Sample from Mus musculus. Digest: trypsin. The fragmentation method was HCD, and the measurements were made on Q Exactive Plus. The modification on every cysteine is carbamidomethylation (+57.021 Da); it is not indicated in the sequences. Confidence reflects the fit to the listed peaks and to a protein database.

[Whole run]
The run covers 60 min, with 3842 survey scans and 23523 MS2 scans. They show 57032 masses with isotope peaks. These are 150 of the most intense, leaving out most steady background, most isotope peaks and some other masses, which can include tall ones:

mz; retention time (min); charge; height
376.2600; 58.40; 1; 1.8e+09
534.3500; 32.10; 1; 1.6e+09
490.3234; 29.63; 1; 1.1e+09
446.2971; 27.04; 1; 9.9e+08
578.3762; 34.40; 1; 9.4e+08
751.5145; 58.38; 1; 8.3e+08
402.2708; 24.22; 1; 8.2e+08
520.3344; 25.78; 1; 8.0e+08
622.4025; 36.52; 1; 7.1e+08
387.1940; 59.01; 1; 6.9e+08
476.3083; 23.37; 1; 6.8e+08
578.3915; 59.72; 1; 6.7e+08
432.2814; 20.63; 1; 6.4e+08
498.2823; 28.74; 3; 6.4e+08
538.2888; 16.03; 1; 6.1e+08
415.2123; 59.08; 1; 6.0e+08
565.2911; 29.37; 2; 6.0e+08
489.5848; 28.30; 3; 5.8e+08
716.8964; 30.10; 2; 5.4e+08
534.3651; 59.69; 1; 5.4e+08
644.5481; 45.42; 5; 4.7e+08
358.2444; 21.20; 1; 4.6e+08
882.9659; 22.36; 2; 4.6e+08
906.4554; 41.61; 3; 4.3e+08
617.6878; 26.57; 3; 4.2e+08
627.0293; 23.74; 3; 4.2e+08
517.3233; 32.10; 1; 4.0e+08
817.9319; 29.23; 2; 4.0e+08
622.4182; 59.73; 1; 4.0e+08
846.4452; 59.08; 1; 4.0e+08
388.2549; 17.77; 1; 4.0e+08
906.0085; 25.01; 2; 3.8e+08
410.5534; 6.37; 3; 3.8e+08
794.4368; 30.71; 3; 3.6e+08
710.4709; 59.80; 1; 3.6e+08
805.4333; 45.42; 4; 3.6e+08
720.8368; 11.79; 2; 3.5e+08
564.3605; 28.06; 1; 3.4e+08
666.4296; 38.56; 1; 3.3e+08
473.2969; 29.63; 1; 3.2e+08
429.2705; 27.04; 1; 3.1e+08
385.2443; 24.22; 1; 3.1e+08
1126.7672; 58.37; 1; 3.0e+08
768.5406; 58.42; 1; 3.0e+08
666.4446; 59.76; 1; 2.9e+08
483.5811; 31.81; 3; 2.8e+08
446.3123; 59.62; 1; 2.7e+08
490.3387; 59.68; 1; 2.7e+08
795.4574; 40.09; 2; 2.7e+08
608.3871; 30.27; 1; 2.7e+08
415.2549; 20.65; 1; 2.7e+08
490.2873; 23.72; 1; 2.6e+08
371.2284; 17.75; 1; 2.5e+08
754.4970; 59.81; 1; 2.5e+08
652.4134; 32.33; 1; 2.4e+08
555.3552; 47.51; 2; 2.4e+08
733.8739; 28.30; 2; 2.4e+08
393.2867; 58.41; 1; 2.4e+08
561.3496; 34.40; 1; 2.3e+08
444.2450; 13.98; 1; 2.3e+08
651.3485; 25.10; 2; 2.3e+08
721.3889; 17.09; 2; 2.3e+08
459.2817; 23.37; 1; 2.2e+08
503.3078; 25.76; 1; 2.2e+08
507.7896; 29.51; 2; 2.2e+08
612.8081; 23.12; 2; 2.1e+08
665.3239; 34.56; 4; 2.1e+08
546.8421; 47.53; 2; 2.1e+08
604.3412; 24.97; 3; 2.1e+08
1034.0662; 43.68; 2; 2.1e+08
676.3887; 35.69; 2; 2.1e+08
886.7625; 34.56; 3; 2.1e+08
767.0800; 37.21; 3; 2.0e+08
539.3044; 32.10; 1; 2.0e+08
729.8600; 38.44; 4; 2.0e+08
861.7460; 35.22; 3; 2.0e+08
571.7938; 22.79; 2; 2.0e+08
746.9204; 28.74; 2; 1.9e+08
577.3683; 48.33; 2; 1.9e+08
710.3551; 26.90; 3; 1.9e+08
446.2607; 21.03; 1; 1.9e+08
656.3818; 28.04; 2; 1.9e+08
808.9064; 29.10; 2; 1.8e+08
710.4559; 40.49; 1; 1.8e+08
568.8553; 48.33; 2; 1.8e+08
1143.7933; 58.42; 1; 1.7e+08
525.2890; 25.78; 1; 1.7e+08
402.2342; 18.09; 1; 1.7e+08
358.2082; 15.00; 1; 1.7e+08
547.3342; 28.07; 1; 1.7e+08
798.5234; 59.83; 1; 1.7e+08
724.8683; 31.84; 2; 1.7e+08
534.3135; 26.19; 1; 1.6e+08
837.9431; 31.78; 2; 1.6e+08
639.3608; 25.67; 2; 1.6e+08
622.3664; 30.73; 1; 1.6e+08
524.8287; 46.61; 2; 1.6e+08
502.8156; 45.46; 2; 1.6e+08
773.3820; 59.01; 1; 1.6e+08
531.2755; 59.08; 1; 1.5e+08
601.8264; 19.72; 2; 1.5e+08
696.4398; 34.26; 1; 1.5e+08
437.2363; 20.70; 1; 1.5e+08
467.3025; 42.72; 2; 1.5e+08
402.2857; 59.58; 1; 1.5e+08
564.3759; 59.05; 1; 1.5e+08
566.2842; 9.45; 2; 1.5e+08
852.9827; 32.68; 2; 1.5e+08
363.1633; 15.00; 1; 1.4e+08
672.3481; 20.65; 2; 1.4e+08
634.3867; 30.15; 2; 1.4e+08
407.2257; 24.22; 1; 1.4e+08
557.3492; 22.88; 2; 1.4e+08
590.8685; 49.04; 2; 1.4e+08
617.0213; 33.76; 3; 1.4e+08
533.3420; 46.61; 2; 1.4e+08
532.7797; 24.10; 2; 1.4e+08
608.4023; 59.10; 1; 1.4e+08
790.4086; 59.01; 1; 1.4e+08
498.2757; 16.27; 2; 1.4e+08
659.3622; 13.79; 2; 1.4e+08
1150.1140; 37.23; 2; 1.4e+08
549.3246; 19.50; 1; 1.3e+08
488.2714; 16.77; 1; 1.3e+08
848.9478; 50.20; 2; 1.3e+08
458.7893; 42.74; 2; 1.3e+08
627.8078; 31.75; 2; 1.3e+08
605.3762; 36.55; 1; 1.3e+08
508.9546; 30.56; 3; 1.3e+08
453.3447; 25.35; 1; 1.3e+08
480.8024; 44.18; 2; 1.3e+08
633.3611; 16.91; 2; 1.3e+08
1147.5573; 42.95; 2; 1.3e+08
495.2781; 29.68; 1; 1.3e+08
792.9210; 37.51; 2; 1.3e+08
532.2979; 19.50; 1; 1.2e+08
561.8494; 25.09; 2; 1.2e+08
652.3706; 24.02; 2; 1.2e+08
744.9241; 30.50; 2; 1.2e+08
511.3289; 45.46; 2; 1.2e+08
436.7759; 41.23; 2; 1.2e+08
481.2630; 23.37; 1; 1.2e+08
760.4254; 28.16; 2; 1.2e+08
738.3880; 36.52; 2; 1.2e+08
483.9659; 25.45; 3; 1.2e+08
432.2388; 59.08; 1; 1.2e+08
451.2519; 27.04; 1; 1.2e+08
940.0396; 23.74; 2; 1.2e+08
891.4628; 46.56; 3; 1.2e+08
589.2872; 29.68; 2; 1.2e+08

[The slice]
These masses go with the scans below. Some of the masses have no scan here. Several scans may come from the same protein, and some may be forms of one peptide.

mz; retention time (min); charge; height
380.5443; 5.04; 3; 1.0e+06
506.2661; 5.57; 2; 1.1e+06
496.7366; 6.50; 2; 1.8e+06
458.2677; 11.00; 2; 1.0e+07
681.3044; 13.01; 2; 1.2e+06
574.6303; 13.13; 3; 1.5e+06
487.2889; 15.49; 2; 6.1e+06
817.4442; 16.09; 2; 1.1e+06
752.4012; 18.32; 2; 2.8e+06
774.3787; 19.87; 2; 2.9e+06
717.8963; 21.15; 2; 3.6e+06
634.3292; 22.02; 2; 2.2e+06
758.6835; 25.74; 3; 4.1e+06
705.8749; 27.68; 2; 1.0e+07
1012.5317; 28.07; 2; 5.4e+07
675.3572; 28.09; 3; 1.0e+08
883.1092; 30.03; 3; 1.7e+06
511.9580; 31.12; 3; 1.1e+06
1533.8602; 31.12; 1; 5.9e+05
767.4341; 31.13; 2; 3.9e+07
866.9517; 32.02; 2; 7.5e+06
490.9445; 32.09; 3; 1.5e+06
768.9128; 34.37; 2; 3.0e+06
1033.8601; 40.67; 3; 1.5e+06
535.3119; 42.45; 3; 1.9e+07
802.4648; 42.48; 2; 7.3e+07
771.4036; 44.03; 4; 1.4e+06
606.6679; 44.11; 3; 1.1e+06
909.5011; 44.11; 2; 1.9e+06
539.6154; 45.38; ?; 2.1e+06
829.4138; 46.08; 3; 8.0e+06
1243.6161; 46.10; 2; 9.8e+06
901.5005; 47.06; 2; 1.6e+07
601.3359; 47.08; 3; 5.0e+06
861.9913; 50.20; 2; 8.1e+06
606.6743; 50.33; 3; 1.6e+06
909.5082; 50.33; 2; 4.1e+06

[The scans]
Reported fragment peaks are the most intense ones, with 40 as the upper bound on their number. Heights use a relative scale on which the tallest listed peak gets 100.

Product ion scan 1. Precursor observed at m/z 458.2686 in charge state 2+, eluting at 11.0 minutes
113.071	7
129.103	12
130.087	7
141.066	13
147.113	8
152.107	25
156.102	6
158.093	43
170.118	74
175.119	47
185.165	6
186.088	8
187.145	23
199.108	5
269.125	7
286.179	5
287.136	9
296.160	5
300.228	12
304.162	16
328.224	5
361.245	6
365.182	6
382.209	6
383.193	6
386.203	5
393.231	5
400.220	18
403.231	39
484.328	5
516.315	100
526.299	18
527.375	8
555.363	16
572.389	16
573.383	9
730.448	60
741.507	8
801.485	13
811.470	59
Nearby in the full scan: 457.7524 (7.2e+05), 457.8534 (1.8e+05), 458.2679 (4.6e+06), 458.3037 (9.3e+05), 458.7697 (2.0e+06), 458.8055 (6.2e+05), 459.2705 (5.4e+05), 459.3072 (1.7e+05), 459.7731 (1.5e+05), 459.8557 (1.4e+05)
Peak identities:
175.119: y1 +R
304.162: y2 +E
403.231: y3 +V
516.315: y4 +L
730.448: y5 +K(hib)
801.485: y6 +A
186.088: b2 +NA
400.220: b3 +K(hib)
287.136: y2-NH3
386.203: y3-NH3
382.209: b3-H2O
383.193: b3-NH3
158.093: a2
286.179: int(AK(hib))
300.228: int(K(hib)L-CO)
328.224: int(K(hib)L)
Top candidate: NAK(hib)LVER (very likely, 90%)
Protein: Rap1 GTPase-GDP dissociation stimulator 1 (Rap1gds1, E9Q912)

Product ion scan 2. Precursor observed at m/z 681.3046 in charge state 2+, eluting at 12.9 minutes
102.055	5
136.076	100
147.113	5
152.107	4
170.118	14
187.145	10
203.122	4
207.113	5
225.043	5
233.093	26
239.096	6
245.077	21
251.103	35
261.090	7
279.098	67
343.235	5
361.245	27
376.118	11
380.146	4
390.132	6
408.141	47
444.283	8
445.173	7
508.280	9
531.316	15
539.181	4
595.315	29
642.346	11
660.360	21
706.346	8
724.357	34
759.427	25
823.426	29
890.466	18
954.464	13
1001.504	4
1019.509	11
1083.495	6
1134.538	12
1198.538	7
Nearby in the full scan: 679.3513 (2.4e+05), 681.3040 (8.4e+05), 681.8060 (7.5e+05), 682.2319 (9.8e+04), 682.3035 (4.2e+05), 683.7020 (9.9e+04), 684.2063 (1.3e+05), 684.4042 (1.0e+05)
Peak identities:
147.113: y1 +K
361.245: y2 +K(hib)
508.280: y3 +M(ox)
595.315: y4 +S
724.357: y5 +E
823.426: y6 +V
954.464: y7 +M
1198.538: y9 +DE
279.098: b2 +YD
408.141: b3 +E
539.181: b4 +M
343.235: y2-H2O
444.283: y3-CH4SO
531.316: y4-CH4SO
660.360: y5-CH4SO
706.346: y5-H2O
759.427: y6-CH4SO
890.466: y7-CH4SO
1019.509: y8-CH4SO
1134.538: y9-CH4SO
261.090: b2-H2O
390.132: b3-H2O
251.103: a2
380.146: a3
245.077: int(DE)
376.118: int(DEM)
102.055: E immonium
136.076: Y immonium
Top candidate: YDEMVESM(ox)K(hib)K (very likely, 90%)
Protein: 14-3-3 protein epsilon (Ywhae, P62259)

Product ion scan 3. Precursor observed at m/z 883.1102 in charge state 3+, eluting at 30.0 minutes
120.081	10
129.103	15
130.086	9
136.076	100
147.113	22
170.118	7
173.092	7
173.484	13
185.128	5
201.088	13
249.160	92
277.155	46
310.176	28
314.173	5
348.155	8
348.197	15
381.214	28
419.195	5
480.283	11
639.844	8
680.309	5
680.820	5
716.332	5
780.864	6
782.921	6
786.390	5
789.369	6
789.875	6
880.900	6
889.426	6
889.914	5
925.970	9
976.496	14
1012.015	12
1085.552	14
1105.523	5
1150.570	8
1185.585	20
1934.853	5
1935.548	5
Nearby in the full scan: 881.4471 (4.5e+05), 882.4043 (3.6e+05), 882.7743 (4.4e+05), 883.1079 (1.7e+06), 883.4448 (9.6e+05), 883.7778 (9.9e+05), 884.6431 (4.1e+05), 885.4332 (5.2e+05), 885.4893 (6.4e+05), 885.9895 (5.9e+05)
Peak identities:
147.113: y1 +K
310.176: y2 +Y
381.214: y3 +A
480.283: y4 +V
782.921: y13²⁺
925.970: y16²⁺ +GND
976.496: y17²⁺ +T
1012.015: y18²⁺ +A
1085.552: y19²⁺ +F
1185.585: y21²⁺ +AE
277.155: b2 +YL
348.197: b3 +A
129.103: y1-H2O
130.086: y1-NH3
249.160: a2
173.092: int(AT)
185.128: int(LA)
201.088: int(AE)
314.173: int(LAE)
348.155: int(AEF)
419.195: int(AEFA)
120.081: F immonium
136.076: Y immonium
Top candidate: YLAEFATGNDRK(hib)EAAENSLVAYK with an M+1 precursor (very likely, 90%)
Protein: 14-3-3 protein epsilon (Ywhae, P62259)

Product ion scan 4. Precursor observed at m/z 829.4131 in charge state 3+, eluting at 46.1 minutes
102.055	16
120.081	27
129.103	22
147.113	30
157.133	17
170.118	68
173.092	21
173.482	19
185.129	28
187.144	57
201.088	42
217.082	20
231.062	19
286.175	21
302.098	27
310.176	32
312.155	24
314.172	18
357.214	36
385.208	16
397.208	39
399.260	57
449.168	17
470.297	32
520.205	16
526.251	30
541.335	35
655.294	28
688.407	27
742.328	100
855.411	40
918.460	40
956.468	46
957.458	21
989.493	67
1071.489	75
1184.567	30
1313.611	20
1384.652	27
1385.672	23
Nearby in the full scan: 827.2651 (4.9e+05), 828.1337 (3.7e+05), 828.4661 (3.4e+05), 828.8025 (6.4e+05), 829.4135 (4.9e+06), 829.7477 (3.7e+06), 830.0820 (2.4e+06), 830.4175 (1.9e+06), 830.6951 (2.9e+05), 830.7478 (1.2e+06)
Peak identities:
147.113: y1 +K
310.176: y2 +Y
397.208: y3 +S
526.251: y4 +E
655.294: y5 +E
742.328: y6 +S
855.411: y7 +L
956.468: y8 +T
1071.489: y9 +D
1184.567: y10 +L
1313.611: y11 +E
1384.652: y12 +A
185.129: b2 +LA
399.260: b3 +K(hib)
470.297: b4 +A
541.335: b5 +A
688.407: b6 +F
918.460: b8 +DD
989.493: b9 +A
129.103: y1-H2O
157.133: a2
173.092: int(AE-CO)
201.088: int(AE)
217.082: int(DT)
231.062: int(DD)
286.175: int(AK(hib))
302.098: int(DDA)
314.172: int(IAE)
357.214: int(AK(hib)A)
385.208: int(AIAE)
449.168: int(AFDD)
102.055: E immonium
120.081: F immonium
Top candidate: LAK(hib)AAFDDAIAELDTLSEESYK (very likely, 90%)
Protein: 14-3-3 protein epsilon (Ywhae, P62259)

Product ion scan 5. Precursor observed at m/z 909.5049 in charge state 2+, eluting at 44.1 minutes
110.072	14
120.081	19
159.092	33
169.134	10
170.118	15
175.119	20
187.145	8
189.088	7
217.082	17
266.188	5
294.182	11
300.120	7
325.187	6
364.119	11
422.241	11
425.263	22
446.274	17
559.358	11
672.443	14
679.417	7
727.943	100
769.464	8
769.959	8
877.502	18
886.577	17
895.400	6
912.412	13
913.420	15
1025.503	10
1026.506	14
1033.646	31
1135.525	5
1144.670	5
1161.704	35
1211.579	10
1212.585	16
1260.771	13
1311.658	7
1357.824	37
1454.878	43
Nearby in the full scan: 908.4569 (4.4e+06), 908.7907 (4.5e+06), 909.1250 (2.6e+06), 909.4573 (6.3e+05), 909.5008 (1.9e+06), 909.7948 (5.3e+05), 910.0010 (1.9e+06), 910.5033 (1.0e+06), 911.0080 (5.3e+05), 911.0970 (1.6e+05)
Peak identities:
175.119: y1 +R
446.274: y4 +GTL
559.358: y5 +L
672.443: y6 +L
886.577: y7 +K(hib)
1033.646: y8 +F
1161.704: y9 +Q
1260.771: y10 +V
1357.824: y11 +P
679.417: y11²⁺
1454.878: y12 +P
727.943: y12²⁺
217.082: b2 +SE
364.119: b3 +M(ox)
1144.670: y9-NH3
300.120: b3-CH4SO
189.088: a2
877.502: prec-CH4SO²⁺
294.182: int(PPV)
325.187: int(PVQ)
422.241: int(PPVQ)
120.081: F immonium
Top candidate: SEM(ox)PPVQFK(hib)LLGTLR (very likely, 90%)
Protein: Rap1 GTPase-GDP dissociation stimulator 1 (Rap1gds1, E9Q912)

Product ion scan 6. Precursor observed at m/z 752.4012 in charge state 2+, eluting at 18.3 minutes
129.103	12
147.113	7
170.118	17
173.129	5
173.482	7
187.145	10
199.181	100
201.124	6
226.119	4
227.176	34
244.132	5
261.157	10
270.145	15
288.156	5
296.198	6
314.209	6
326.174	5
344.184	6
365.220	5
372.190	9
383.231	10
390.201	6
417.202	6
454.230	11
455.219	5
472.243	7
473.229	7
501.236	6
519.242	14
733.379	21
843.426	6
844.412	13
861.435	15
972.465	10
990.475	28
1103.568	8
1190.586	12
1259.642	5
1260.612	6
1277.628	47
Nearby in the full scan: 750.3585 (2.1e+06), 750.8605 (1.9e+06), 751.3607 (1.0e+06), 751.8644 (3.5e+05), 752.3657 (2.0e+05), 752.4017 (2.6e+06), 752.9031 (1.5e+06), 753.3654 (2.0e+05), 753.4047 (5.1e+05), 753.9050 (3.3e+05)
Peak identities:
147.113: y1 +K
261.157: y2 +N
390.201: y3 +E
519.242: y4 +E
733.379: y5 +K(hib)
861.435: y6 +Q
990.475: y7 +E
1103.568: y8 +I
1190.586: y9 +S
1277.628: y10 +S
227.176: b2 +II
314.209: b3 +S
129.103: y1-H2O
244.132: y2-NH3
372.190: y3-H2O
501.236: y4-H2O
843.426: y6-H2O
844.412: y6-NH3
972.465: y7-H2O
1260.612: y10-NH3
296.198: b3-H2O
383.231: b4-H2O
199.181: a2
173.129: int(IS-CO)
201.124: int(IS)
270.145: int(ISS-H2O)
288.156: int(ISS)
326.174: int(K(hib)E-H2O)
344.184: int(K(hib)E)
417.202: int(SSIE)
454.230: int(EQK(hib)-H2O)
455.219: int(K(hib)EE-H2O)
472.243: int(EQK(hib))
473.229: int(K(hib)EE)
Top candidate: IISSIEQK(hib)EENK (very likely, 90%)
Protein: 14-3-3 protein epsilon (Ywhae, P62259)

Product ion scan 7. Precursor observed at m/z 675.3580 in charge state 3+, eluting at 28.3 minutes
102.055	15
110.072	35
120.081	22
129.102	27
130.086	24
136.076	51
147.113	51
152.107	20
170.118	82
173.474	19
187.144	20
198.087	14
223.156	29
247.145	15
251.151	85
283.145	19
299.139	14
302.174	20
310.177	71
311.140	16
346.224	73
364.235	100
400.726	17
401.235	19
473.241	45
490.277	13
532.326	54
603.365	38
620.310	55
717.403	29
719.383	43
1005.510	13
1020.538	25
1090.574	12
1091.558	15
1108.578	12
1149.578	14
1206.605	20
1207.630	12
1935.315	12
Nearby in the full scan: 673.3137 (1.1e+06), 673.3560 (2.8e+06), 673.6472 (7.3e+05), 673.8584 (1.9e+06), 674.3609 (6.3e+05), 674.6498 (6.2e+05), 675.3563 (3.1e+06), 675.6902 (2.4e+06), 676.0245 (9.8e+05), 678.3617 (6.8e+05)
Peak identities:
147.113: y1 +K
310.177: y2 +Y
473.241: y3 +Y
620.310: y4 +F
719.383: y5 +V
1020.538: y7 +SK(hib)
1149.578: y8 +E
1206.605: y9 +G
251.151: b2 +HL
364.235: b3 +I
532.326: b5 +PA
603.365: b6 +A
717.403: b7 +N
1091.558: b11
129.102: y1-H2O
130.086: y1-NH3
346.224: b3-H2O
400.726: b8-H2O²⁺
223.156: a2
247.145: int(VF)
283.145: int(FY-CO)
302.174: int(SK(hib))
311.140: int(FY)
102.055: E immonium
110.072: H immonium
120.081: F immonium
136.076: Y immonium
Top candidate: HLIPAANTGESK(hib)VFYYK (very likely, 90%)
Protein: 14-3-3 protein epsilon (Ywhae, P62259)

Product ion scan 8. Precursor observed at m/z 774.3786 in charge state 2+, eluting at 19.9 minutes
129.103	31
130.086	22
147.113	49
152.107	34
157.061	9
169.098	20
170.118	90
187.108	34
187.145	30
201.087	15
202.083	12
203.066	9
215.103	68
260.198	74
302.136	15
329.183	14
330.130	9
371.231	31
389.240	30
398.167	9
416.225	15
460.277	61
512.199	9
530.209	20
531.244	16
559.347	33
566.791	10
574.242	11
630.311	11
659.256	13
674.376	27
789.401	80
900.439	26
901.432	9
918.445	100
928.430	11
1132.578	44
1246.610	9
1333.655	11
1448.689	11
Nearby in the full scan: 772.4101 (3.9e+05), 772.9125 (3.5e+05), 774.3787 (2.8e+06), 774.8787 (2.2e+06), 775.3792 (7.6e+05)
Peak identities:
147.113: y1 +K
260.198: y2 +L
389.240: y3 +E
460.277: y4 +A
559.347: y5 +V
674.376: y6 +D
789.401: y7 +D
918.445: y8 +E
1132.578: y9 +K(hib)
566.791: y9²⁺
1246.610: y10 +N
1333.655: y11 +S
1448.689: y12 +D
215.103: b2 +VD
302.136: b3 +S
630.311: b5 +NK(hib)
129.103: y1-H2O
130.086: y1-NH3
371.231: y3-H2O
900.439: y8-H2O
398.167: b4-H2O
187.108: a2
201.087: int(AE)
202.083: int(SN)
203.066: int(DS)
329.183: int(NK(hib))
330.130: int(DDV)
531.244: int(DSNK(hib))
Top candidate: VDSNK(hib)EDDVAELK (very likely, 90%)
Protein: Rap1 GTPase-GDP dissociation stimulator 1 (Rap1gds1, E9Q912)

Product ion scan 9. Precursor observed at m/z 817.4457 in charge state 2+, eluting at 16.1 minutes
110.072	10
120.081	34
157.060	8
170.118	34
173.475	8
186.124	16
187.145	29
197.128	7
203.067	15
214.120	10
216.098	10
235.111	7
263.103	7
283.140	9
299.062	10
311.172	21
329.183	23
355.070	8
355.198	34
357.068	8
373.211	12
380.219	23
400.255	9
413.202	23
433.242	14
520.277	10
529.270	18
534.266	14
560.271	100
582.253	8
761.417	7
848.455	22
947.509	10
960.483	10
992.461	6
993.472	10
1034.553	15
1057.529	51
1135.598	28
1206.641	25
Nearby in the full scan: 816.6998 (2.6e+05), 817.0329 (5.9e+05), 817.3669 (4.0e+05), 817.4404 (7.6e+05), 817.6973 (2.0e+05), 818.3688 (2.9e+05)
Peak identities:
433.242: y4
761.417: y6 +NK(hib)
848.455: y7 +S
1034.553: y9 +SV
1135.598: y10 +T
1206.641: y11 +A
329.183: b3 +LTN
197.128: b2-H2O
311.172: b3-H2O
187.145: a2
Top candidate: LTNVATSVSNK(hib)SQAK (very likely, 90%)
Protein: Vesicular inhibitory amino acid transporter (Slc32a1, O35633)

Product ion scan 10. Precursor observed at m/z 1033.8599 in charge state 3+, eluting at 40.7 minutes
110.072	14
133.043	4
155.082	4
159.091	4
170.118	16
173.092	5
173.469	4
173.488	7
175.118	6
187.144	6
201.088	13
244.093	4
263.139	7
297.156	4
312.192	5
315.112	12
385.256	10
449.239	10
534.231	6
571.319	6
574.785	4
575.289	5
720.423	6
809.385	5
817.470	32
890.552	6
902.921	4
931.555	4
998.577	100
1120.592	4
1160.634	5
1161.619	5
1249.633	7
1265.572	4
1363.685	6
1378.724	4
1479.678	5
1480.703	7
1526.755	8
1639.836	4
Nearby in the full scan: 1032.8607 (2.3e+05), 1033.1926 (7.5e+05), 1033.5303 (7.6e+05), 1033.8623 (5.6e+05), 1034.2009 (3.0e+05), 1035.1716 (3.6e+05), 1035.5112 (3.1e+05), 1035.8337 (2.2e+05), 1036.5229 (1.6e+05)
Peak identities:
175.118: y1 +R
385.256: y3 +PI
720.423: y6 +PTH
817.470: y7 +P
1160.634: y10 +TEL
1378.724: y12 +AM(ox)
201.088: b2 +EA
173.092: a2
449.239: int(AYK(hib))
110.072: H immonium
Top candidate: EAAENSLVAYK(hib)AASDIAM(ox)TELPPTHPIR with an M+2 precursor (toss-up, 40%)
Protein: 14-3-3 protein epsilon (Ywhae, P62259), if the peptide is right

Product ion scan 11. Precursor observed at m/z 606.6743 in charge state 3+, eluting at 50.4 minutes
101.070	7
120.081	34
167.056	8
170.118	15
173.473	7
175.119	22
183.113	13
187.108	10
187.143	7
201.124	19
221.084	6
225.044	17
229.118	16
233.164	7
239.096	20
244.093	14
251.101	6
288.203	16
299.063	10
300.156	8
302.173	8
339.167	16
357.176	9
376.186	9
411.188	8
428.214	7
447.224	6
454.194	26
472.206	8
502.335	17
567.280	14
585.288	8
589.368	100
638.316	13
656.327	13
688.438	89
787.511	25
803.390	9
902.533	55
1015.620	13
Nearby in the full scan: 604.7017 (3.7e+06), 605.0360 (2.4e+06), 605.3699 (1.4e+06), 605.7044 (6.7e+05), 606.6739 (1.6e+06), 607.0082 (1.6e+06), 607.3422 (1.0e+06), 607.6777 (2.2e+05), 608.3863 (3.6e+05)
Peak identities:
175.119: y1 +R
288.203: y2 +L
502.335: y3 +K(hib)
589.368: y4 +S
688.438: y5 +V
787.511: y6 +V
902.533: y7 +D
1015.620: y8 +L
229.118: b2 +EV
357.176: b3 +Q
472.206: b4 +D
585.288: b5 +L
656.327: b6 +A
803.390: b7 +F
339.167: b3-H2O
454.194: b4-H2O
567.280: b5-H2O
638.316: b6-H2O
201.124: a2
187.108: int(VS)
244.093: int(QD)
300.156: int(DLA)
302.173: int(SK(hib))
376.186: int(FLD)
428.214: int(QDLA)
447.224: int(DLAF)
101.070: Q immonium
120.081: F immonium
Top candidate: EVQDLAFLDVVSK(hib)LR (very likely, 90%)
Protein: Rap1 GTPase-GDP dissociation stimulator 1 (Rap1gds1, E9Q912)

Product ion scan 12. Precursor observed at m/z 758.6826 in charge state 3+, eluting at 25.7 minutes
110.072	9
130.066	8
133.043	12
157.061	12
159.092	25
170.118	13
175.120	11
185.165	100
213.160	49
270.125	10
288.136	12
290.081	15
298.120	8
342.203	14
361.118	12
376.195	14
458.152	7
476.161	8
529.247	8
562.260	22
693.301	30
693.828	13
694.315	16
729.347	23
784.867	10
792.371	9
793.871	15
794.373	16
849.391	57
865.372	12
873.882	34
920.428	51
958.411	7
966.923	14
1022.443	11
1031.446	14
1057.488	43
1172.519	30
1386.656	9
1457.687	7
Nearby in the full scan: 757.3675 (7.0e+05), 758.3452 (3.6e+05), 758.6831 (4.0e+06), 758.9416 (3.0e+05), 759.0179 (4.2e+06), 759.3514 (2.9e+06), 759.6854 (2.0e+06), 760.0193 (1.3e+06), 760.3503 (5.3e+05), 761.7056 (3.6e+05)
Peak identities:
175.120: y1 +R
376.195: y3 +SN
562.260: y5 +GE
693.301: y6 +M
792.371: y7 +V
849.391: y8 +G
920.428: y9 +A
1057.488: y10 +H
529.247: y10²⁺
1172.519: y11 +D
1386.656: y12 +K(hib)
693.828: y12²⁺
1457.687: y13 +A
729.347: y13²⁺
793.871: y14²⁺ +E
873.882: y15²⁺ +C
966.923: y16²⁺ +W
1031.446: y17²⁺ +E
213.160: b2 +LV
342.203: b3 +E
784.867: y14-H2O²⁺
865.372: y15-NH3²⁺
958.411: y16-NH3²⁺
1022.443: y17-H2O²⁺
185.165: a2
288.136: int(GVM)
290.081: int(CE)
361.118: int(CEA)
458.152: int(EWC-H2O)
476.161: int(EWC)
110.072: H immonium
133.043: C(cam) immonium
159.092: W immonium
794.373: y14²⁺ isotope
Top candidate: LVEWCEAK(hib)DHAGVMGESNR (very likely, 90%)
Protein: Rap1 GTPase-GDP dissociation stimulator 1 (Rap1gds1, E9Q912)

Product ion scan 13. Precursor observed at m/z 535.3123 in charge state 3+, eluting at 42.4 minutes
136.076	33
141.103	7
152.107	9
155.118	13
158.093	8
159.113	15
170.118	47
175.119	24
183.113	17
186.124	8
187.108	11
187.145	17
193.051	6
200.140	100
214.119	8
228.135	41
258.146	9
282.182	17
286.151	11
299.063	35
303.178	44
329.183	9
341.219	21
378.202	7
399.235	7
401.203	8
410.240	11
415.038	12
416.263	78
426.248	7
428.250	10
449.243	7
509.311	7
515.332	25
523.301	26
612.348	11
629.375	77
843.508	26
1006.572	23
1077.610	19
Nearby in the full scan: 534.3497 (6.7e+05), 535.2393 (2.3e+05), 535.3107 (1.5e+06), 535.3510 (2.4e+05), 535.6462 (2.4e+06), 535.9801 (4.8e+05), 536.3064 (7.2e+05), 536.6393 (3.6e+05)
Peak identities:
175.119: y1 +R
303.178: y3 +GA
416.263: y4 +I
515.332: y5 +V
629.375: y6 +N
843.508: y7 +K(hib)
1006.572: y8 +Y
1077.610: y9 +A
228.135: b2 +NL
341.219: b3 +L
428.250: b4 +S
158.093: y1-NH3
286.151: y3-NH3
399.235: y4-NH3
612.348: y6-NH3
410.240: b4-H2O
509.311: b5-H2O
200.140: a2
159.113: int(SV-CO)
186.124: int(NV-CO)
187.108: int(SV)
214.119: int(NV)
258.146: int(SVA)
329.183: int(K(hib)N)
378.202: int(YK(hib))
449.243: int(AYK(hib))
136.076: Y immonium
Top candidate: NLLSVAYK(hib)NVIGAR (very likely, 90%)
Protein: 14-3-3 protein epsilon (Ywhae, P62259)

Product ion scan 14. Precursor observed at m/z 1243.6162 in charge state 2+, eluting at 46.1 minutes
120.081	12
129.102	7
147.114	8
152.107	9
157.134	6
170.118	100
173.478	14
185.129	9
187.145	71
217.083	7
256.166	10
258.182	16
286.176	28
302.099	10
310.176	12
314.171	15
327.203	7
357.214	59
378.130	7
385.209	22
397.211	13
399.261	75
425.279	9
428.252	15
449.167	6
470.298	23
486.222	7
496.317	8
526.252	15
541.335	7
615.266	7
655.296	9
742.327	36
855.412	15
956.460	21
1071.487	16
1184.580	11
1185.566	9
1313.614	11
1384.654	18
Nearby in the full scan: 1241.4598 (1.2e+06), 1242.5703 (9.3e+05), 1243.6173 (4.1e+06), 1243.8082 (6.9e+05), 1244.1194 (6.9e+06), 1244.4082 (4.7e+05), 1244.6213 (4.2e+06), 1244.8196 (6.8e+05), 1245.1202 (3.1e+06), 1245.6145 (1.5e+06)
Same neutral mass as scan 4, in a different charge state and at about the same time. Recurring here: that scan's y5, y6, y7, y8, y9, y10, y11 and y12.
Peak identities:
147.114: y1 +K
310.176: y2 +Y
397.211: y3 +S
526.252: y4 +E
655.296: y5 +E
742.327: y6 +S
855.412: y7 +L
956.460: y8 +T
1071.487: y9 +D
1184.580: y10 +L
1313.614: y11 +E
1384.654: y12 +A
185.129: b2 +LA
399.261: b3 +K(hib)
470.298: b4 +A
541.335: b5 +A
129.102: y1-H2O
157.134: a2
217.083: int(DT)
256.166: int(AIA)
258.182: int(AK(hib)-CO)
286.176: int(AK(hib))
302.099: int(DDA)
314.171: int(IAE)
357.214: int(AK(hib)A)
378.130: int(FDD)
385.209: int(AIAE)
428.252: int(AK(hib)AA)
449.167: int(AFDD)
120.081: F immonium
Top candidate: LAK(hib)AAFDDAIAELDTLSEESYK (very likely, 90%)
Protein: 14-3-3 protein epsilon (Ywhae, P62259)

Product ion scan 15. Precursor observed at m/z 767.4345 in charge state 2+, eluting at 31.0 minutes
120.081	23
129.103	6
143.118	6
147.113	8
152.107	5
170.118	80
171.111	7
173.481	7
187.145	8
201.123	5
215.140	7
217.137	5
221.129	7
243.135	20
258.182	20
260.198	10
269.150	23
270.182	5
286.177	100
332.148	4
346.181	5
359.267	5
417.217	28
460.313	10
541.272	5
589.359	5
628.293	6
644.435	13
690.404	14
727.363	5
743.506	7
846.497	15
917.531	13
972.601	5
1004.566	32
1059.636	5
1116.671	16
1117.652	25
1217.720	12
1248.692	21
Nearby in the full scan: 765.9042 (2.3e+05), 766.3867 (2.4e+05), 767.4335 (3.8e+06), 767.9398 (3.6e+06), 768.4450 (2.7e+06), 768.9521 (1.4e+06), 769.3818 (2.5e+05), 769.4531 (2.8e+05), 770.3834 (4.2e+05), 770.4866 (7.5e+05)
Peak identities:
147.113: y1 +K
260.198: y2 +L
359.267: y3 +V
460.313: y4 +T
589.359: y5 +E
690.404: y6 +T
846.497: y8 +GV
917.531: y9 +A
1004.566: y10 +S
1117.652: y11 +L
1248.692: y12 +M
286.177: b2 +AK(hib)
417.217: b3 +M
129.103: y1-H2O
269.150: b2-NH3
258.182: a2
201.123: int(LS)
332.148: int(TET)
346.181: int(K(hib)M)
Top candidate: AK(hib)MLSAGVTETVLK (very likely, 90%)
Protein: Rap1 GTPase-GDP dissociation stimulator 1 (Rap1gds1, E9Q912)

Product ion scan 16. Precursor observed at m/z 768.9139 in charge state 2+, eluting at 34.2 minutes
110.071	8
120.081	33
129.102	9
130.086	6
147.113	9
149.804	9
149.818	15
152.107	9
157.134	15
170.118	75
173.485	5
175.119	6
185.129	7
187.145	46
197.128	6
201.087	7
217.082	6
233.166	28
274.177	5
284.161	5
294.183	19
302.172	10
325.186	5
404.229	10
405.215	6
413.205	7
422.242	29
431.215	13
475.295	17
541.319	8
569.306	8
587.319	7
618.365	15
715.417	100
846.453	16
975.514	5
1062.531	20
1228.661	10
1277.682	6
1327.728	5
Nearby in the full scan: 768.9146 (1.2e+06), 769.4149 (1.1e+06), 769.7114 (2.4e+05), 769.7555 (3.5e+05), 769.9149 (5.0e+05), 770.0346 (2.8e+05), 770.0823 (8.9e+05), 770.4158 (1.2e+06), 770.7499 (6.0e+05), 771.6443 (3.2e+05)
Peak identities:
147.113: y1 +K
294.183: y2 +F
422.242: y3 +Q
618.365: y5 +PV
715.417: y6 +P
846.453: y7 +M
975.514: y8 +E
1062.531: y9 +S
475.295: b3 +FLK(hib)
129.102: y1-H2O
130.086: y1-NH3
404.229: y3-H2O
405.215: y3-NH3
233.166: a2
197.128: int(PV)
217.082: int(SE)
274.177: int(K(hib)S-CO)
284.161: int(K(hib)S-H2O)
302.172: int(K(hib)S)
325.186: int(PVQ)
413.205: int(K(hib)SE-H2O)
431.215: int(K(hib)SE)
120.081: F immonium
Top candidate: FLK(hib)SEMPPVQFK (very likely, 90%)
Protein: Rap1 GTPase-GDP dissociation stimulator 1 (Rap1gds1, E9Q912)

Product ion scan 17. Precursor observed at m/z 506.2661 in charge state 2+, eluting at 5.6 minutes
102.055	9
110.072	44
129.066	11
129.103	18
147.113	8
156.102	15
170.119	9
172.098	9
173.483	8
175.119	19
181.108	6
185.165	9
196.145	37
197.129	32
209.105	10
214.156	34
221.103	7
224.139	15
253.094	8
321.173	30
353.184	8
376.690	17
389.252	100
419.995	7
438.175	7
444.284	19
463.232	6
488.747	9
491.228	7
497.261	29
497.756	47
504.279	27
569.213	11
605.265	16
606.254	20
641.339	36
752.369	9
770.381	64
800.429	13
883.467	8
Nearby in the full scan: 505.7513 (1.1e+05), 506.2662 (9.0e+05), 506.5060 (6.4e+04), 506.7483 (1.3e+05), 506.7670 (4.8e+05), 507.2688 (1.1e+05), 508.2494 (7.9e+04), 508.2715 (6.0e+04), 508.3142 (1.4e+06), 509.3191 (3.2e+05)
Peak identities:
175.119: y1 +R
389.252: y2 +K(hib)
504.279: y3 +D
641.339: y4 +H
321.173: y4²⁺
770.381: y5 +E
883.467: y6 +I
752.369: y5-H2O
376.690: y5-H2O²⁺
224.139: b2-H2O
353.184: b3-H2O
491.228: b4-NH3
605.265: b5-H2O
606.254: b5-NH3
214.156: a2
497.261: prec-H2O²⁺
497.756: prec-NH3²⁺
253.094: int(HD)
102.055: E immonium
110.072: H immonium
Top candidate: QIEHDK(hib)R (very likely, 90%)
Protein: Rap1 GTPase-GDP dissociation stimulator 1 (Rap1gds1, E9Q912)

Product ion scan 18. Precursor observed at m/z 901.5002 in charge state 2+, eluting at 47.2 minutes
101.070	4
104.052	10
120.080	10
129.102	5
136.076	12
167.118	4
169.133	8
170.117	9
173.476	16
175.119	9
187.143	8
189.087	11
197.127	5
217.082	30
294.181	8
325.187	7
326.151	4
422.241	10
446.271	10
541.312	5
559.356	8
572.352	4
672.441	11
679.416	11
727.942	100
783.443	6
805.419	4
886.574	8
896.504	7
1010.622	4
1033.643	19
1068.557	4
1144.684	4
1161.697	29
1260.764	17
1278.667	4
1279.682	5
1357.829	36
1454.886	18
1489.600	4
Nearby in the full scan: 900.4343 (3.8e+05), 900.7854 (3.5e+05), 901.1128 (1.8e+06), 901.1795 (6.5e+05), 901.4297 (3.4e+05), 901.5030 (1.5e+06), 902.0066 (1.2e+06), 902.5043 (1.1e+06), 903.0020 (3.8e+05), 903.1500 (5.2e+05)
Against scan 5, the neutral mass is about 16.01 Da lighter. Recurring here: scan 5's y7, y8, y9, y10, y11, y11²⁺, y12 and y12²⁺.
Peak identities:
175.119: y1 +R
446.271: y4 +GTL
559.356: y5 +L
672.441: y6 +L
886.574: y7 +K(hib)
1033.643: y8 +F
1161.697: y9 +Q
1260.764: y10 +V
1357.829: y11 +P
679.416: y11²⁺
1454.886: y12 +P
727.942: y12²⁺
217.082: b2 +SE
1144.684: y9-NH3
572.352: y9-H2O²⁺
189.087: a2
169.133: int(PV-CO)
197.127: int(PV)
294.181: int(PPV)
325.187: int(PVQ)
422.241: int(PPVQ)
783.443: int(PPVQFK(hib))
101.070: Q immonium
104.052: M immonium
120.080: F immonium
Top candidate: SEMPPVQFK(hib)LLGTLR (very likely, 90%)
Protein: Rap1 GTPase-GDP dissociation stimulator 1 (Rap1gds1, E9Q912)

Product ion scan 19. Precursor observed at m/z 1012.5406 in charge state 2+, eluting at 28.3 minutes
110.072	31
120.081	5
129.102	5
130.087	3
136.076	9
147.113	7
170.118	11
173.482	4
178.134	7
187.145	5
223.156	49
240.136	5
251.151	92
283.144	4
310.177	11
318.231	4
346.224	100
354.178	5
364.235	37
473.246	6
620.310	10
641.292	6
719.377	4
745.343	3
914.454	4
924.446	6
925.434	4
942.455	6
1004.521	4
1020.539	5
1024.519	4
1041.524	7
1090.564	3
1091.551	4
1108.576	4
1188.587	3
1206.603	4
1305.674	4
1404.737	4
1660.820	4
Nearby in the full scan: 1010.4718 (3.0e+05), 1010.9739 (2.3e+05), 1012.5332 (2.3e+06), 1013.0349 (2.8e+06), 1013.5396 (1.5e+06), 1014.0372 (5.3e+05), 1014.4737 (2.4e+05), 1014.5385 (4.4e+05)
The same neutral mass as scan 7, in a different charge state and at about the same time. Recurring here: that scan's b11, y1, y2, y3, y4, y5, y7 and y9.
Peak identities:
147.113: y1 +K
310.177: y2 +Y
473.246: y3 +Y
620.310: y4 +F
719.377: y5 +V
1020.539: y7 +SK(hib)
1206.603: y9 +GE
1660.820: y14
251.151: b2 +HL
364.235: b3 +I
1004.521: b10
1091.551: b11 +S
1305.674: b12 +K(hib)
1404.737: b13 +V
129.102: y1-H2O
130.087: y1-NH3
1188.587: y9-H2O
346.224: b3-H2O
223.156: a2
240.136: int(PAA)
354.178: int(PAAN)
110.072: H immonium
120.081: F immonium
136.076: Y immonium
Top candidate: HLIPAANTGESK(hib)VFYYK (very likely, 90%)
Protein: 14-3-3 protein epsilon (Ywhae, P62259)

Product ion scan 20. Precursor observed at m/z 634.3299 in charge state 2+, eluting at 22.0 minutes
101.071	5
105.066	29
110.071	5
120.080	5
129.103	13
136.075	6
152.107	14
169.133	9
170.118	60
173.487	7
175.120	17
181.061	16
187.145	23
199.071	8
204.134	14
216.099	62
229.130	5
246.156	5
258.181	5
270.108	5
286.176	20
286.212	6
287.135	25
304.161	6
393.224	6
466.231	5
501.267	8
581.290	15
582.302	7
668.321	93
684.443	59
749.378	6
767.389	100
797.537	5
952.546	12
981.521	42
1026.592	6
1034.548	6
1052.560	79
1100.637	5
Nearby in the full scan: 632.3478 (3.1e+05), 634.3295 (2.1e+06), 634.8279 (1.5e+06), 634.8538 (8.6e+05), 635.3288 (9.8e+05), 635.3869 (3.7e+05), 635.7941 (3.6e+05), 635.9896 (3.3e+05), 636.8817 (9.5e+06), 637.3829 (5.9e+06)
Peak identities:
175.120: y1 +R
246.156: y2 +A
393.224: y3 +F
581.290: y5 +GM
668.321: y6 +S
767.389: y7 +V
981.521: y8 +K(hib)
1052.560: y9 +A
216.099: b2 +SQ
287.135: b3 +A
501.267: b4 +K(hib)
229.130: y2-NH3
749.378: y7-H2O
1034.548: y9-H2O
582.302: y10-NH3²⁺
199.071: b2-NH3
270.108: b3-NH3
258.181: int(AK(hib)-CO)
286.176: int(AK(hib))
101.071: Q immonium
120.080: F immonium
Top candidate: SQAK(hib)VSGMFAR (very likely, 90%)
Protein: Vesicular inhibitory amino acid transporter (Slc32a1, O35633)

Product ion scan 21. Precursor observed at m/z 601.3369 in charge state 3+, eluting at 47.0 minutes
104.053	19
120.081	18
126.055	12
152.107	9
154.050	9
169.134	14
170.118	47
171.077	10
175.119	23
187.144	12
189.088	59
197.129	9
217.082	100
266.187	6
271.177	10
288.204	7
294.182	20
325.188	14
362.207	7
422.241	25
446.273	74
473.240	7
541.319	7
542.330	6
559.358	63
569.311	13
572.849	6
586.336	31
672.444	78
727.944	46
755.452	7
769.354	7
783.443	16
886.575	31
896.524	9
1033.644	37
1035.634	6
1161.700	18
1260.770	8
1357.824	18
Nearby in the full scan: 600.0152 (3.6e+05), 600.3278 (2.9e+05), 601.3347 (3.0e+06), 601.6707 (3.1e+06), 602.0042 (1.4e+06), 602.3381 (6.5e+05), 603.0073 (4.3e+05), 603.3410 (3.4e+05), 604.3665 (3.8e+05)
The same neutral mass as scan 18, in a different charge state and at about the same time. The peaks in common include scan 18's y5, y6, y7, y8, y9, y10, y11 and y12²⁺.
Peak identities:
175.119: y1 +R
288.204: y2 +L
446.273: y4 +GT
559.358: y5 +L
672.444: y6 +L
886.575: y7 +K(hib)
1033.644: y8 +F
1161.700: y9 +Q
1260.770: y10 +V
1357.824: y11 +P
727.944: y12²⁺ +P
217.082: b2 +SE
769.354: b7
271.177: y2-NH3
542.330: y5-NH3
189.088: a2
169.134: int(PV-CO)
197.129: int(PV)
294.182: int(PPV)
325.188: int(PVQ)
362.207: int(FK(hib))
422.241: int(PPVQ)
569.311: int(PPVQF)
783.443: int(PPVQFK(hib))
104.053: M immonium
120.081: F immonium
Top candidate: SEMPPVQFK(hib)LLGTLR (very likely, 90%)
Protein: Rap1 GTPase-GDP dissociation stimulator 1 (Rap1gds1, E9Q912)

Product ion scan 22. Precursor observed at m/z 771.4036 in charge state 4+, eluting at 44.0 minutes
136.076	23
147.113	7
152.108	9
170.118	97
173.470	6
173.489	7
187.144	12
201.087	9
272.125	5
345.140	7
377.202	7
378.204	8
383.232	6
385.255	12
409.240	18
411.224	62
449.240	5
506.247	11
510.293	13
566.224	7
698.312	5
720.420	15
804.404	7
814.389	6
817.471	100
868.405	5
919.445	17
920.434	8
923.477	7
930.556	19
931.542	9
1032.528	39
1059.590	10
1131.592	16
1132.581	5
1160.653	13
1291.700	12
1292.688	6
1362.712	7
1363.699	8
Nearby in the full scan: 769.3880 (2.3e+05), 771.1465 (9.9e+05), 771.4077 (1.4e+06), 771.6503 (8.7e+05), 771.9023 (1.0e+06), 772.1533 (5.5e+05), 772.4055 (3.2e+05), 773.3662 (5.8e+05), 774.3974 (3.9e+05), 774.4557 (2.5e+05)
Peak identities:
385.255: y3 +PIR
720.420: y6 +PTH
817.471: y7 +P
409.240: y7²⁺
930.556: y8 +L
1059.590: y9 +E
1160.653: y10 +T
1291.700: y11 +M
1362.712: y12 +A
201.087: b2 +EA
272.125: b3 +A
814.389: b8
698.312: b7-NH3
868.405: b9-NH3
345.140: int(AASD)
378.204: int(YK(hib))
449.240: int(AYK(hib))
136.076: Y immonium
Top candidate: EAAENSLVAYK(hib)AASDIAMTELPPTHPIR with an M+1 precursor (long shot, 35%)
Protein: 14-3-3 protein epsilon (Ywhae, P62259), if the peptide is right

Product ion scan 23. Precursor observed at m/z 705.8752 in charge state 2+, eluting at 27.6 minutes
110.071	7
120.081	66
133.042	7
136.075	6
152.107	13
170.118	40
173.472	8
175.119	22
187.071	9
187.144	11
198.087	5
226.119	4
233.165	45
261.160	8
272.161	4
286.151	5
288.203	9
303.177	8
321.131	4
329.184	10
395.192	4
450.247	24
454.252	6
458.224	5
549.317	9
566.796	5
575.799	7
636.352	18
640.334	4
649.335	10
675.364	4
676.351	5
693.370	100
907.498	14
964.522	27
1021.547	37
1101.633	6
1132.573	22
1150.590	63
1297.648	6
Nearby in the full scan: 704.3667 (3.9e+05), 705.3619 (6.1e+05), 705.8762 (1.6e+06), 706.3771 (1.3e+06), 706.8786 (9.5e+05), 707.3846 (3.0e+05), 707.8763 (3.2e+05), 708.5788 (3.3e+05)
Peak identities:
175.119: y1 +R
303.177: y2 +Q
450.247: y3 +F
549.317: y4 +V
636.352: y5 +S
693.370: y6 +G
907.498: y7 +K(hib)
454.252: y7²⁺
964.522: y8 +G
1021.547: y9 +G
1150.590: y10 +E
575.799: y10²⁺
1297.648: y11 +F
649.335: y11²⁺
261.160: b2 +LF
286.151: y2-NH3
675.364: y6-H2O
676.351: y6-NH3
1132.573: y10-H2O
566.796: y10-H2O²⁺
640.334: y11-H2O²⁺
233.165: a2
187.071: int(EG)
272.161: int(GK(hib))
329.184: int(GGK(hib))
458.224: int(EGGK(hib))
120.081: F immonium
Top candidate: LFEGGK(hib)GSVFQR (very likely, 90%)
Protein: Rap1 GTPase-GDP dissociation stimulator 1 (Rap1gds1, E9Q912)

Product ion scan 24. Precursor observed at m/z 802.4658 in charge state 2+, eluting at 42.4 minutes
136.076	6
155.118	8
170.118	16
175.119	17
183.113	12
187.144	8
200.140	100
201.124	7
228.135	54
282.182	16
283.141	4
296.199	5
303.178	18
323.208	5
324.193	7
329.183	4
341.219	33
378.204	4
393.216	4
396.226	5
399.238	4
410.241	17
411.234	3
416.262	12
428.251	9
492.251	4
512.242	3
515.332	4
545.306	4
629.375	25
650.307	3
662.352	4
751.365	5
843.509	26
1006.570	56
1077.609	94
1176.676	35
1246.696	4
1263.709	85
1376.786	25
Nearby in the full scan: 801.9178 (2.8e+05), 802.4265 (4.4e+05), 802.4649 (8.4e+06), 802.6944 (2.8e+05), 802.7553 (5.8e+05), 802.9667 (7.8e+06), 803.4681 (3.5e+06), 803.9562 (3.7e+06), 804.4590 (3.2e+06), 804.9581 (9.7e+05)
Same neutral mass as scan 13, in a different charge state and at about the same time. The peaks in common include that scan's y1, y3, y4, y5, y6, y7, y8 and y9.
Peak identities:
175.119: y1 +R
303.178: y3 +GA
416.262: y4 +I
515.332: y5 +V
629.375: y6 +N
843.509: y7 +K(hib)
1006.570: y8 +Y
1077.609: y9 +A
1176.676: y10 +V
1263.709: y11 +S
1376.786: y12 +L
228.135: b2 +NL
341.219: b3 +L
428.251: b4 +S
545.306: b9²⁺
399.238: y4-NH3
323.208: b3-H2O
324.193: b3-NH3
410.241: b4-H2O
200.140: a2
183.113: int(LS-H2O)
201.124: int(LS)
329.183: int(K(hib)N)
378.204: int(YK(hib))
136.076: Y immonium
Top candidate: NLLSVAYK(hib)NVIGAR (very likely, 90%)
Protein: 14-3-3 protein epsilon (Ywhae, P62259)

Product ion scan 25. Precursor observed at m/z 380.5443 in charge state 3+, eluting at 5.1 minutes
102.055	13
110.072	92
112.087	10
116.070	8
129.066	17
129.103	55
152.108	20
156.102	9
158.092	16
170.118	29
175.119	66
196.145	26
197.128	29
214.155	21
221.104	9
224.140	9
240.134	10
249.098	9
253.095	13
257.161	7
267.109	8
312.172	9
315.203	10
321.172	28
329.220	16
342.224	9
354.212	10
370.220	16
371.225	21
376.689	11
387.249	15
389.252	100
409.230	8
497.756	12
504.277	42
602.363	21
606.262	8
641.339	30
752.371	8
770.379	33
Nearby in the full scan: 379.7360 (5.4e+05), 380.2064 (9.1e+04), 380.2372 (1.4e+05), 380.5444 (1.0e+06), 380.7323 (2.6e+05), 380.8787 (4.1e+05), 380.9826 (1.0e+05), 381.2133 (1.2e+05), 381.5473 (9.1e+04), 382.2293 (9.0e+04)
Against scan 17, the neutral mass is about 128.09 Da heavier. Recurring here: that scan's y1, y2, y3, y4, y4²⁺ and y5.
Peak identities:
175.119: y1 +R
389.252: y2 +K(hib)
504.277: y3 +D
641.339: y4 +H
321.172: y4²⁺
770.379: y5 +E
257.161: b2 +KQ
158.092: y1-NH3
752.371: y5-H2O
376.689: y5-H2O²⁺
497.756: y7-NH3²⁺
240.134: b2-NH3
249.098: int(EH-H2O)
253.095: int(HD)
267.109: int(EH)
102.055: E immonium
110.072: H immonium
112.087: R-NH3 immonium
Top candidate: KQIEHDK(hib)R (very likely, 90%)
Protein: Rap1 GTPase-GDP dissociation stimulator 1 (Rap1gds1, E9Q912)

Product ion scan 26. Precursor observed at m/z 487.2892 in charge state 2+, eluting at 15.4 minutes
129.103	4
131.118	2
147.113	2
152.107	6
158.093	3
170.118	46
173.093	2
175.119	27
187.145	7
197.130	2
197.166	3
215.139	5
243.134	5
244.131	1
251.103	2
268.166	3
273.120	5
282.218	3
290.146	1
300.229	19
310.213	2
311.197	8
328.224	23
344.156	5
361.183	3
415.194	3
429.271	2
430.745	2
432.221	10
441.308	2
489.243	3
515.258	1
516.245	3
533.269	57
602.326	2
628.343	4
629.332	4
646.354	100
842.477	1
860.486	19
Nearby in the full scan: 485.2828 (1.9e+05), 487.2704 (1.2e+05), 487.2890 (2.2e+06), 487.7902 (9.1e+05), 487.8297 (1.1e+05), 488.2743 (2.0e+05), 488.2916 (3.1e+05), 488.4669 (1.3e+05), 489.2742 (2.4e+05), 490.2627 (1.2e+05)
Peak identities:
175.119: y1 +R
290.146: y2 +D
361.183: y3 +A
432.221: y4 +A
533.269: y5 +T
646.354: y6 +I
860.486: y7 +K(hib)
430.745: y7²⁺
328.224: b2 +LK(hib)
441.308: b3 +I
158.093: y1-NH3
273.120: y2-NH3
344.156: y3-NH3
415.194: y4-NH3
515.258: y5-H2O
516.245: y5-NH3
628.343: y6-H2O
629.332: y6-NH3
842.477: y7-H2O
310.213: b2-H2O
311.197: b2-NH3
300.229: a2
173.093: int(TA)
187.145: int(IT-CO)
197.130: int(IT-H2O)
215.139: int(IT)
244.131: int(TAA)
429.271: int(K(hib)IT)
Top candidate: LK(hib)ITAADR (very likely, 90%)
Protein: Rap1 GTPase-GDP dissociation stimulator 1 (Rap1gds1, E9Q912)

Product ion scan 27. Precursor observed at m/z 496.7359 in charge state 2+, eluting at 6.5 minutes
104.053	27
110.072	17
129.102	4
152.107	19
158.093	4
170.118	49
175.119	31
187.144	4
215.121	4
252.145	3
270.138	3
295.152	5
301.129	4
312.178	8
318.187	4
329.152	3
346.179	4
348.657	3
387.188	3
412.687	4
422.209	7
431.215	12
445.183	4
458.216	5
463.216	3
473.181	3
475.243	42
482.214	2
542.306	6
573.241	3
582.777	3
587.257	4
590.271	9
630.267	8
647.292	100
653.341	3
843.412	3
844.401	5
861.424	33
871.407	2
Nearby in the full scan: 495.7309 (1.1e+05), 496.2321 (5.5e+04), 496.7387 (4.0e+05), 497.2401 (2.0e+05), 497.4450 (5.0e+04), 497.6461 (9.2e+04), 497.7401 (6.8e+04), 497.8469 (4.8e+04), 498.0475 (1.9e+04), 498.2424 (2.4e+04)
Peak identities:
175.119: y1 +R
312.178: y2 +H
475.243: y3 +Y
590.271: y4 +D
647.292: y5 +G
861.424: y6 +K(hib)
431.215: y6²⁺
346.179: b2 +MK(hib)
158.093: y1-NH3
295.152: y2-NH3
458.216: y3-NH3
573.241: y4-NH3
630.267: y5-NH3
843.412: y6-H2O
844.401: y6-NH3
422.209: y6-H2O²⁺
329.152: b2-NH3
318.187: a2
301.129: int(YH)
387.188: int(K(hib)GD)
473.181: int(GDYH)
104.053: M immonium
110.072: H immonium
Top candidate: MK(hib)GDYHR (very likely, 90%)
Protein: 14-3-3 protein epsilon (Ywhae, P62259)

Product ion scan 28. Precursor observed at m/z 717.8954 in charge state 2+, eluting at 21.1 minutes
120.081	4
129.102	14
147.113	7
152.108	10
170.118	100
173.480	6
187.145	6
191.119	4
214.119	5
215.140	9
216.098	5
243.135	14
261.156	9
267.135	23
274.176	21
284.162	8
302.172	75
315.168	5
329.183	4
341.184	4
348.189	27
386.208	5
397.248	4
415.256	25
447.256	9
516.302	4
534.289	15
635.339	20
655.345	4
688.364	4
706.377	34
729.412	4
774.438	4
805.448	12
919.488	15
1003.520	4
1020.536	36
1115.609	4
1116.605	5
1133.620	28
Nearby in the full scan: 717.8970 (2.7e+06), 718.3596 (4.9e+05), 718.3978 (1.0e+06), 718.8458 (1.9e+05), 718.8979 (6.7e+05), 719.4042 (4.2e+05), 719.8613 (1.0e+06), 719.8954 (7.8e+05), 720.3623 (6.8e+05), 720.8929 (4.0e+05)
Peak identities:
147.113: y1 +K
261.156: y2 +N
348.189: y3 +S
447.256: y4 +V
534.289: y5 +S
635.339: y6 +T
706.377: y7 +A
805.448: y8 +V
919.488: y9 +N
1020.536: y10 +T
1133.620: y11 +L
302.172: b2 +SK(hib)
415.256: b3 +L
516.302: b4 +T
729.412: b6 +NV
129.102: y1-H2O
688.364: y7-H2O
1115.609: y11-H2O
284.162: b2-H2O
397.248: b3-H2O
274.176: a2
187.145: int(LT-CO)
214.119: int(NV)
215.140: int(LT)
216.098: int(TN)
315.168: int(TNV)
329.183: int(LTN)
386.208: int(TNVA)
1116.605: y11-H2O isotope
Top candidate: SK(hib)LTNVATSVSNK (very likely, 90%)
Protein: Vesicular inhibitory amino acid transporter (Slc32a1, O35633)

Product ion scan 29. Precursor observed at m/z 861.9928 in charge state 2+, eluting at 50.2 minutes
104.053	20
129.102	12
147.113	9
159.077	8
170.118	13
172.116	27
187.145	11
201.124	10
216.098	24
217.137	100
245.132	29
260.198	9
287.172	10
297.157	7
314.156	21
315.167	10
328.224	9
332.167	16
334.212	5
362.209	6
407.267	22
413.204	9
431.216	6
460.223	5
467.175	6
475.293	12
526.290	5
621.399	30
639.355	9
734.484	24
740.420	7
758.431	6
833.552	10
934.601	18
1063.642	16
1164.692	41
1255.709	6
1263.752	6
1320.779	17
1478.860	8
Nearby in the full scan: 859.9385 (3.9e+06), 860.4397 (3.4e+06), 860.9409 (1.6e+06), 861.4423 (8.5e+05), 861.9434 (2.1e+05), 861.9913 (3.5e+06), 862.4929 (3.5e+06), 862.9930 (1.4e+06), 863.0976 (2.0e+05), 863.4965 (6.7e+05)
Peak identities:
147.113: y1 +K
260.198: y2 +L
407.267: y3 +F
621.399: y4 +K(hib)
734.484: y5 +L
833.552: y6 +V
934.601: y7 +T
1063.642: y8 +E
1164.692: y9 +T
1263.752: y10 +V
1320.779: y11 +G
1478.860: y13 +SA
245.132: b2 +ML
332.167: b3 +S
460.223: b5 +AG
129.102: y1-H2O
314.156: b3-H2O
217.137: a2
159.077: int(SA)
201.124: int(LS)
216.098: int(SAG)
315.167: int(SAGV)
328.224: int(LK(hib))
334.212: int(K(hib)F-CO)
362.209: int(K(hib)F)
431.216: int(VTET)
475.293: int(LK(hib)F)
104.053: M immonium
Top candidate: MLSAGVTETVLK(hib)FLK (very likely, 90%)
Protein: Rap1 GTPase-GDP dissociation stimulator 1 (Rap1gds1, E9Q912)

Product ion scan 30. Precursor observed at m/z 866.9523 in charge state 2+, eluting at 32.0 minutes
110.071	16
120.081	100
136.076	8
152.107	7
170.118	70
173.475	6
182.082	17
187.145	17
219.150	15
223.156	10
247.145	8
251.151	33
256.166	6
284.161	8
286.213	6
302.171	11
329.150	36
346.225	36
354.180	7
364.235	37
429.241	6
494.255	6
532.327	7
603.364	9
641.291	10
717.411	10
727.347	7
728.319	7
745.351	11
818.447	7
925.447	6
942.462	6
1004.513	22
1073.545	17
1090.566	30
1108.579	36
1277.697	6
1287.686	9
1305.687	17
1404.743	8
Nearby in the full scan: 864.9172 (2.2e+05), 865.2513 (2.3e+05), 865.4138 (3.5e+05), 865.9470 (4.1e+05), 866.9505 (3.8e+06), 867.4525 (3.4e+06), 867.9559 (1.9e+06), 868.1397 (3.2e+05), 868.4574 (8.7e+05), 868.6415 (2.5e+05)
Relative to scan 7, this peptide measures about 291.16 Da lighter. Recurring here: scan 7's b2, b3, b5, b6 and b7. Moved by the same mass: that scan's y3 to 182.082 (y1 here), y4 to 329.150 (y2 here).
Peak identities:
182.082: y1 +Y
329.150: y2 +F
251.151: b2 +HL
364.235: b3 +I
532.327: b5 +PA
603.364: b6 +A
717.411: b7 +N
818.447: b8 +T
1004.513: b10 +GE
1305.687: b12 +SK(hib)
1404.743: b13 +V
346.225: b3-H2O
429.241: b9-H2O²⁺
494.255: b10-NH3²⁺
1073.545: b11-H2O
1287.686: b12-H2O
223.156: a2
219.150: int(VF-CO)
247.145: int(VF)
284.161: int(SK(hib)-H2O)
302.171: int(SK(hib))
354.180: int(PAAN)
110.071: H immonium
120.081: F immonium
136.076: Y immonium
Top candidate: HLIPAANTGESK(hib)VFY (very likely, 90%)
Protein: 14-3-3 protein epsilon (Ywhae, P62259)

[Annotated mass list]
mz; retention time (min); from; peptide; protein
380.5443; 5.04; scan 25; KQIEHDK(hib)R; Rap1gds1
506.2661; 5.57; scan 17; QIEHDK(hib)R; Rap1gds1
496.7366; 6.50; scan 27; MK(hib)GDYHR; Ywhae
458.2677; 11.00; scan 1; NAK(hib)LVER; Rap1gds1
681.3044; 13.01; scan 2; YDEMVESM(ox)K(hib)K; Ywhae
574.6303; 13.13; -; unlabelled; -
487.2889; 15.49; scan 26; LK(hib)ITAADR; Rap1gds1
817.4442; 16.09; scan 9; LTNVATSVSNK(hib)SQAK; Slc32a1
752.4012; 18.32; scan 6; IISSIEQK(hib)EENK; Ywhae
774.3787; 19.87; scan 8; VDSNK(hib)EDDVAELK; Rap1gds1
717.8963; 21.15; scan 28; SK(hib)LTNVATSVSNK; Slc32a1
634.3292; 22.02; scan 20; SQAK(hib)VSGMFAR; Slc32a1
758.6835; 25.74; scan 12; LVEWCEAK(hib)DHAGVMGESNR; Rap1gds1
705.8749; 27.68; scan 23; LFEGGK(hib)GSVFQR; Rap1gds1
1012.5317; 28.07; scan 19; HLIPAANTGESK(hib)VFYYK; Ywhae
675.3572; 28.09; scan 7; HLIPAANTGESK(hib)VFYYK; Ywhae
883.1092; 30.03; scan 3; YLAEFATGNDRK(hib)EAAENSLVAYK with an M+1 precursor; Ywhae
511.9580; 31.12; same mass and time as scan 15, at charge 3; AK(hib)MLSAGVTETVLK; Rap1gds1
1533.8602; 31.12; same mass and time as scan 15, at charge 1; AK(hib)MLSAGVTETVLK; Rap1gds1
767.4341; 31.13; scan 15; AK(hib)MLSAGVTETVLK; Rap1gds1
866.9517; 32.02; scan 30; HLIPAANTGESK(hib)VFY; Ywhae
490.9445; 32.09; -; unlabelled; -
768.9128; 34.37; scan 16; FLK(hib)SEMPPVQFK; Rap1gds1
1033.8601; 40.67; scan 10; EAAENSLVAYK(hib)AASDIAM(ox)TELPPTHPIR with an M+2 precursor (only a guess); Ywhae, if the peptide is right
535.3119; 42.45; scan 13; NLLSVAYK(hib)NVIGAR; Ywhae
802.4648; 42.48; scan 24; NLLSVAYK(hib)NVIGAR; Ywhae
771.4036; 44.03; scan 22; EAAENSLVAYK(hib)AASDIAMTELPPTHPIR with an M+1 precursor (only a guess); Ywhae, if the peptide is right
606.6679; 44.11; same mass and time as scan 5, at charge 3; SEM(ox)PPVQFK(hib)LLGTLR; Rap1gds1
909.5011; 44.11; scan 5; SEM(ox)PPVQFK(hib)LLGTLR; Rap1gds1
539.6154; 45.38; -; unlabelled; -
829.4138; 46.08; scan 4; LAK(hib)AAFDDAIAELDTLSEESYK; Ywhae
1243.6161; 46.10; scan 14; LAK(hib)AAFDDAIAELDTLSEESYK; Ywhae
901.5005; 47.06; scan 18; SEMPPVQFK(hib)LLGTLR; Rap1gds1
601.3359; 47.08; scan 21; SEMPPVQFK(hib)LLGTLR; Rap1gds1
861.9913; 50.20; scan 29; MLSAGVTETVLK(hib)FLK; Rap1gds1
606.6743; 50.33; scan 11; EVQDLAFLDVVSK(hib)LR; Rap1gds1
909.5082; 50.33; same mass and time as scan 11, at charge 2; EVQDLAFLDVVSK(hib)LR; Rap1gds1

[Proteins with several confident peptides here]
- Scans 1, 5, 8, 11, 12, 15, 16, 17, 18, 21, 23, 25, 26 and 29: 12 peptides of Rap1 GTPase-GDP dissociation stimulator 1 (Rap1gds1, E9Q912). These scans cover residues 11-18, 234-241, 278-290, 309-320, 396-427, 443-468 and 571-585 of its 607 residues.
- Scans 2, 3, 4, 6, 7, 13, 14, 19, 24, 27 and 30: 8 peptides of 14-3-3 protein epsilon (Ywhae, P62259). These scans cover residues 20-29, 43-56, 62-73, 107-153 and 194-215 of its 255 residues. Scans 10 and 22 may belong here too.
- Scans 9, 20 and 28: 3 peptides of Vesicular inhibitory amino acid transporter (Slc32a1, O35633). These scans cover residues 7-30 of its 525 residues.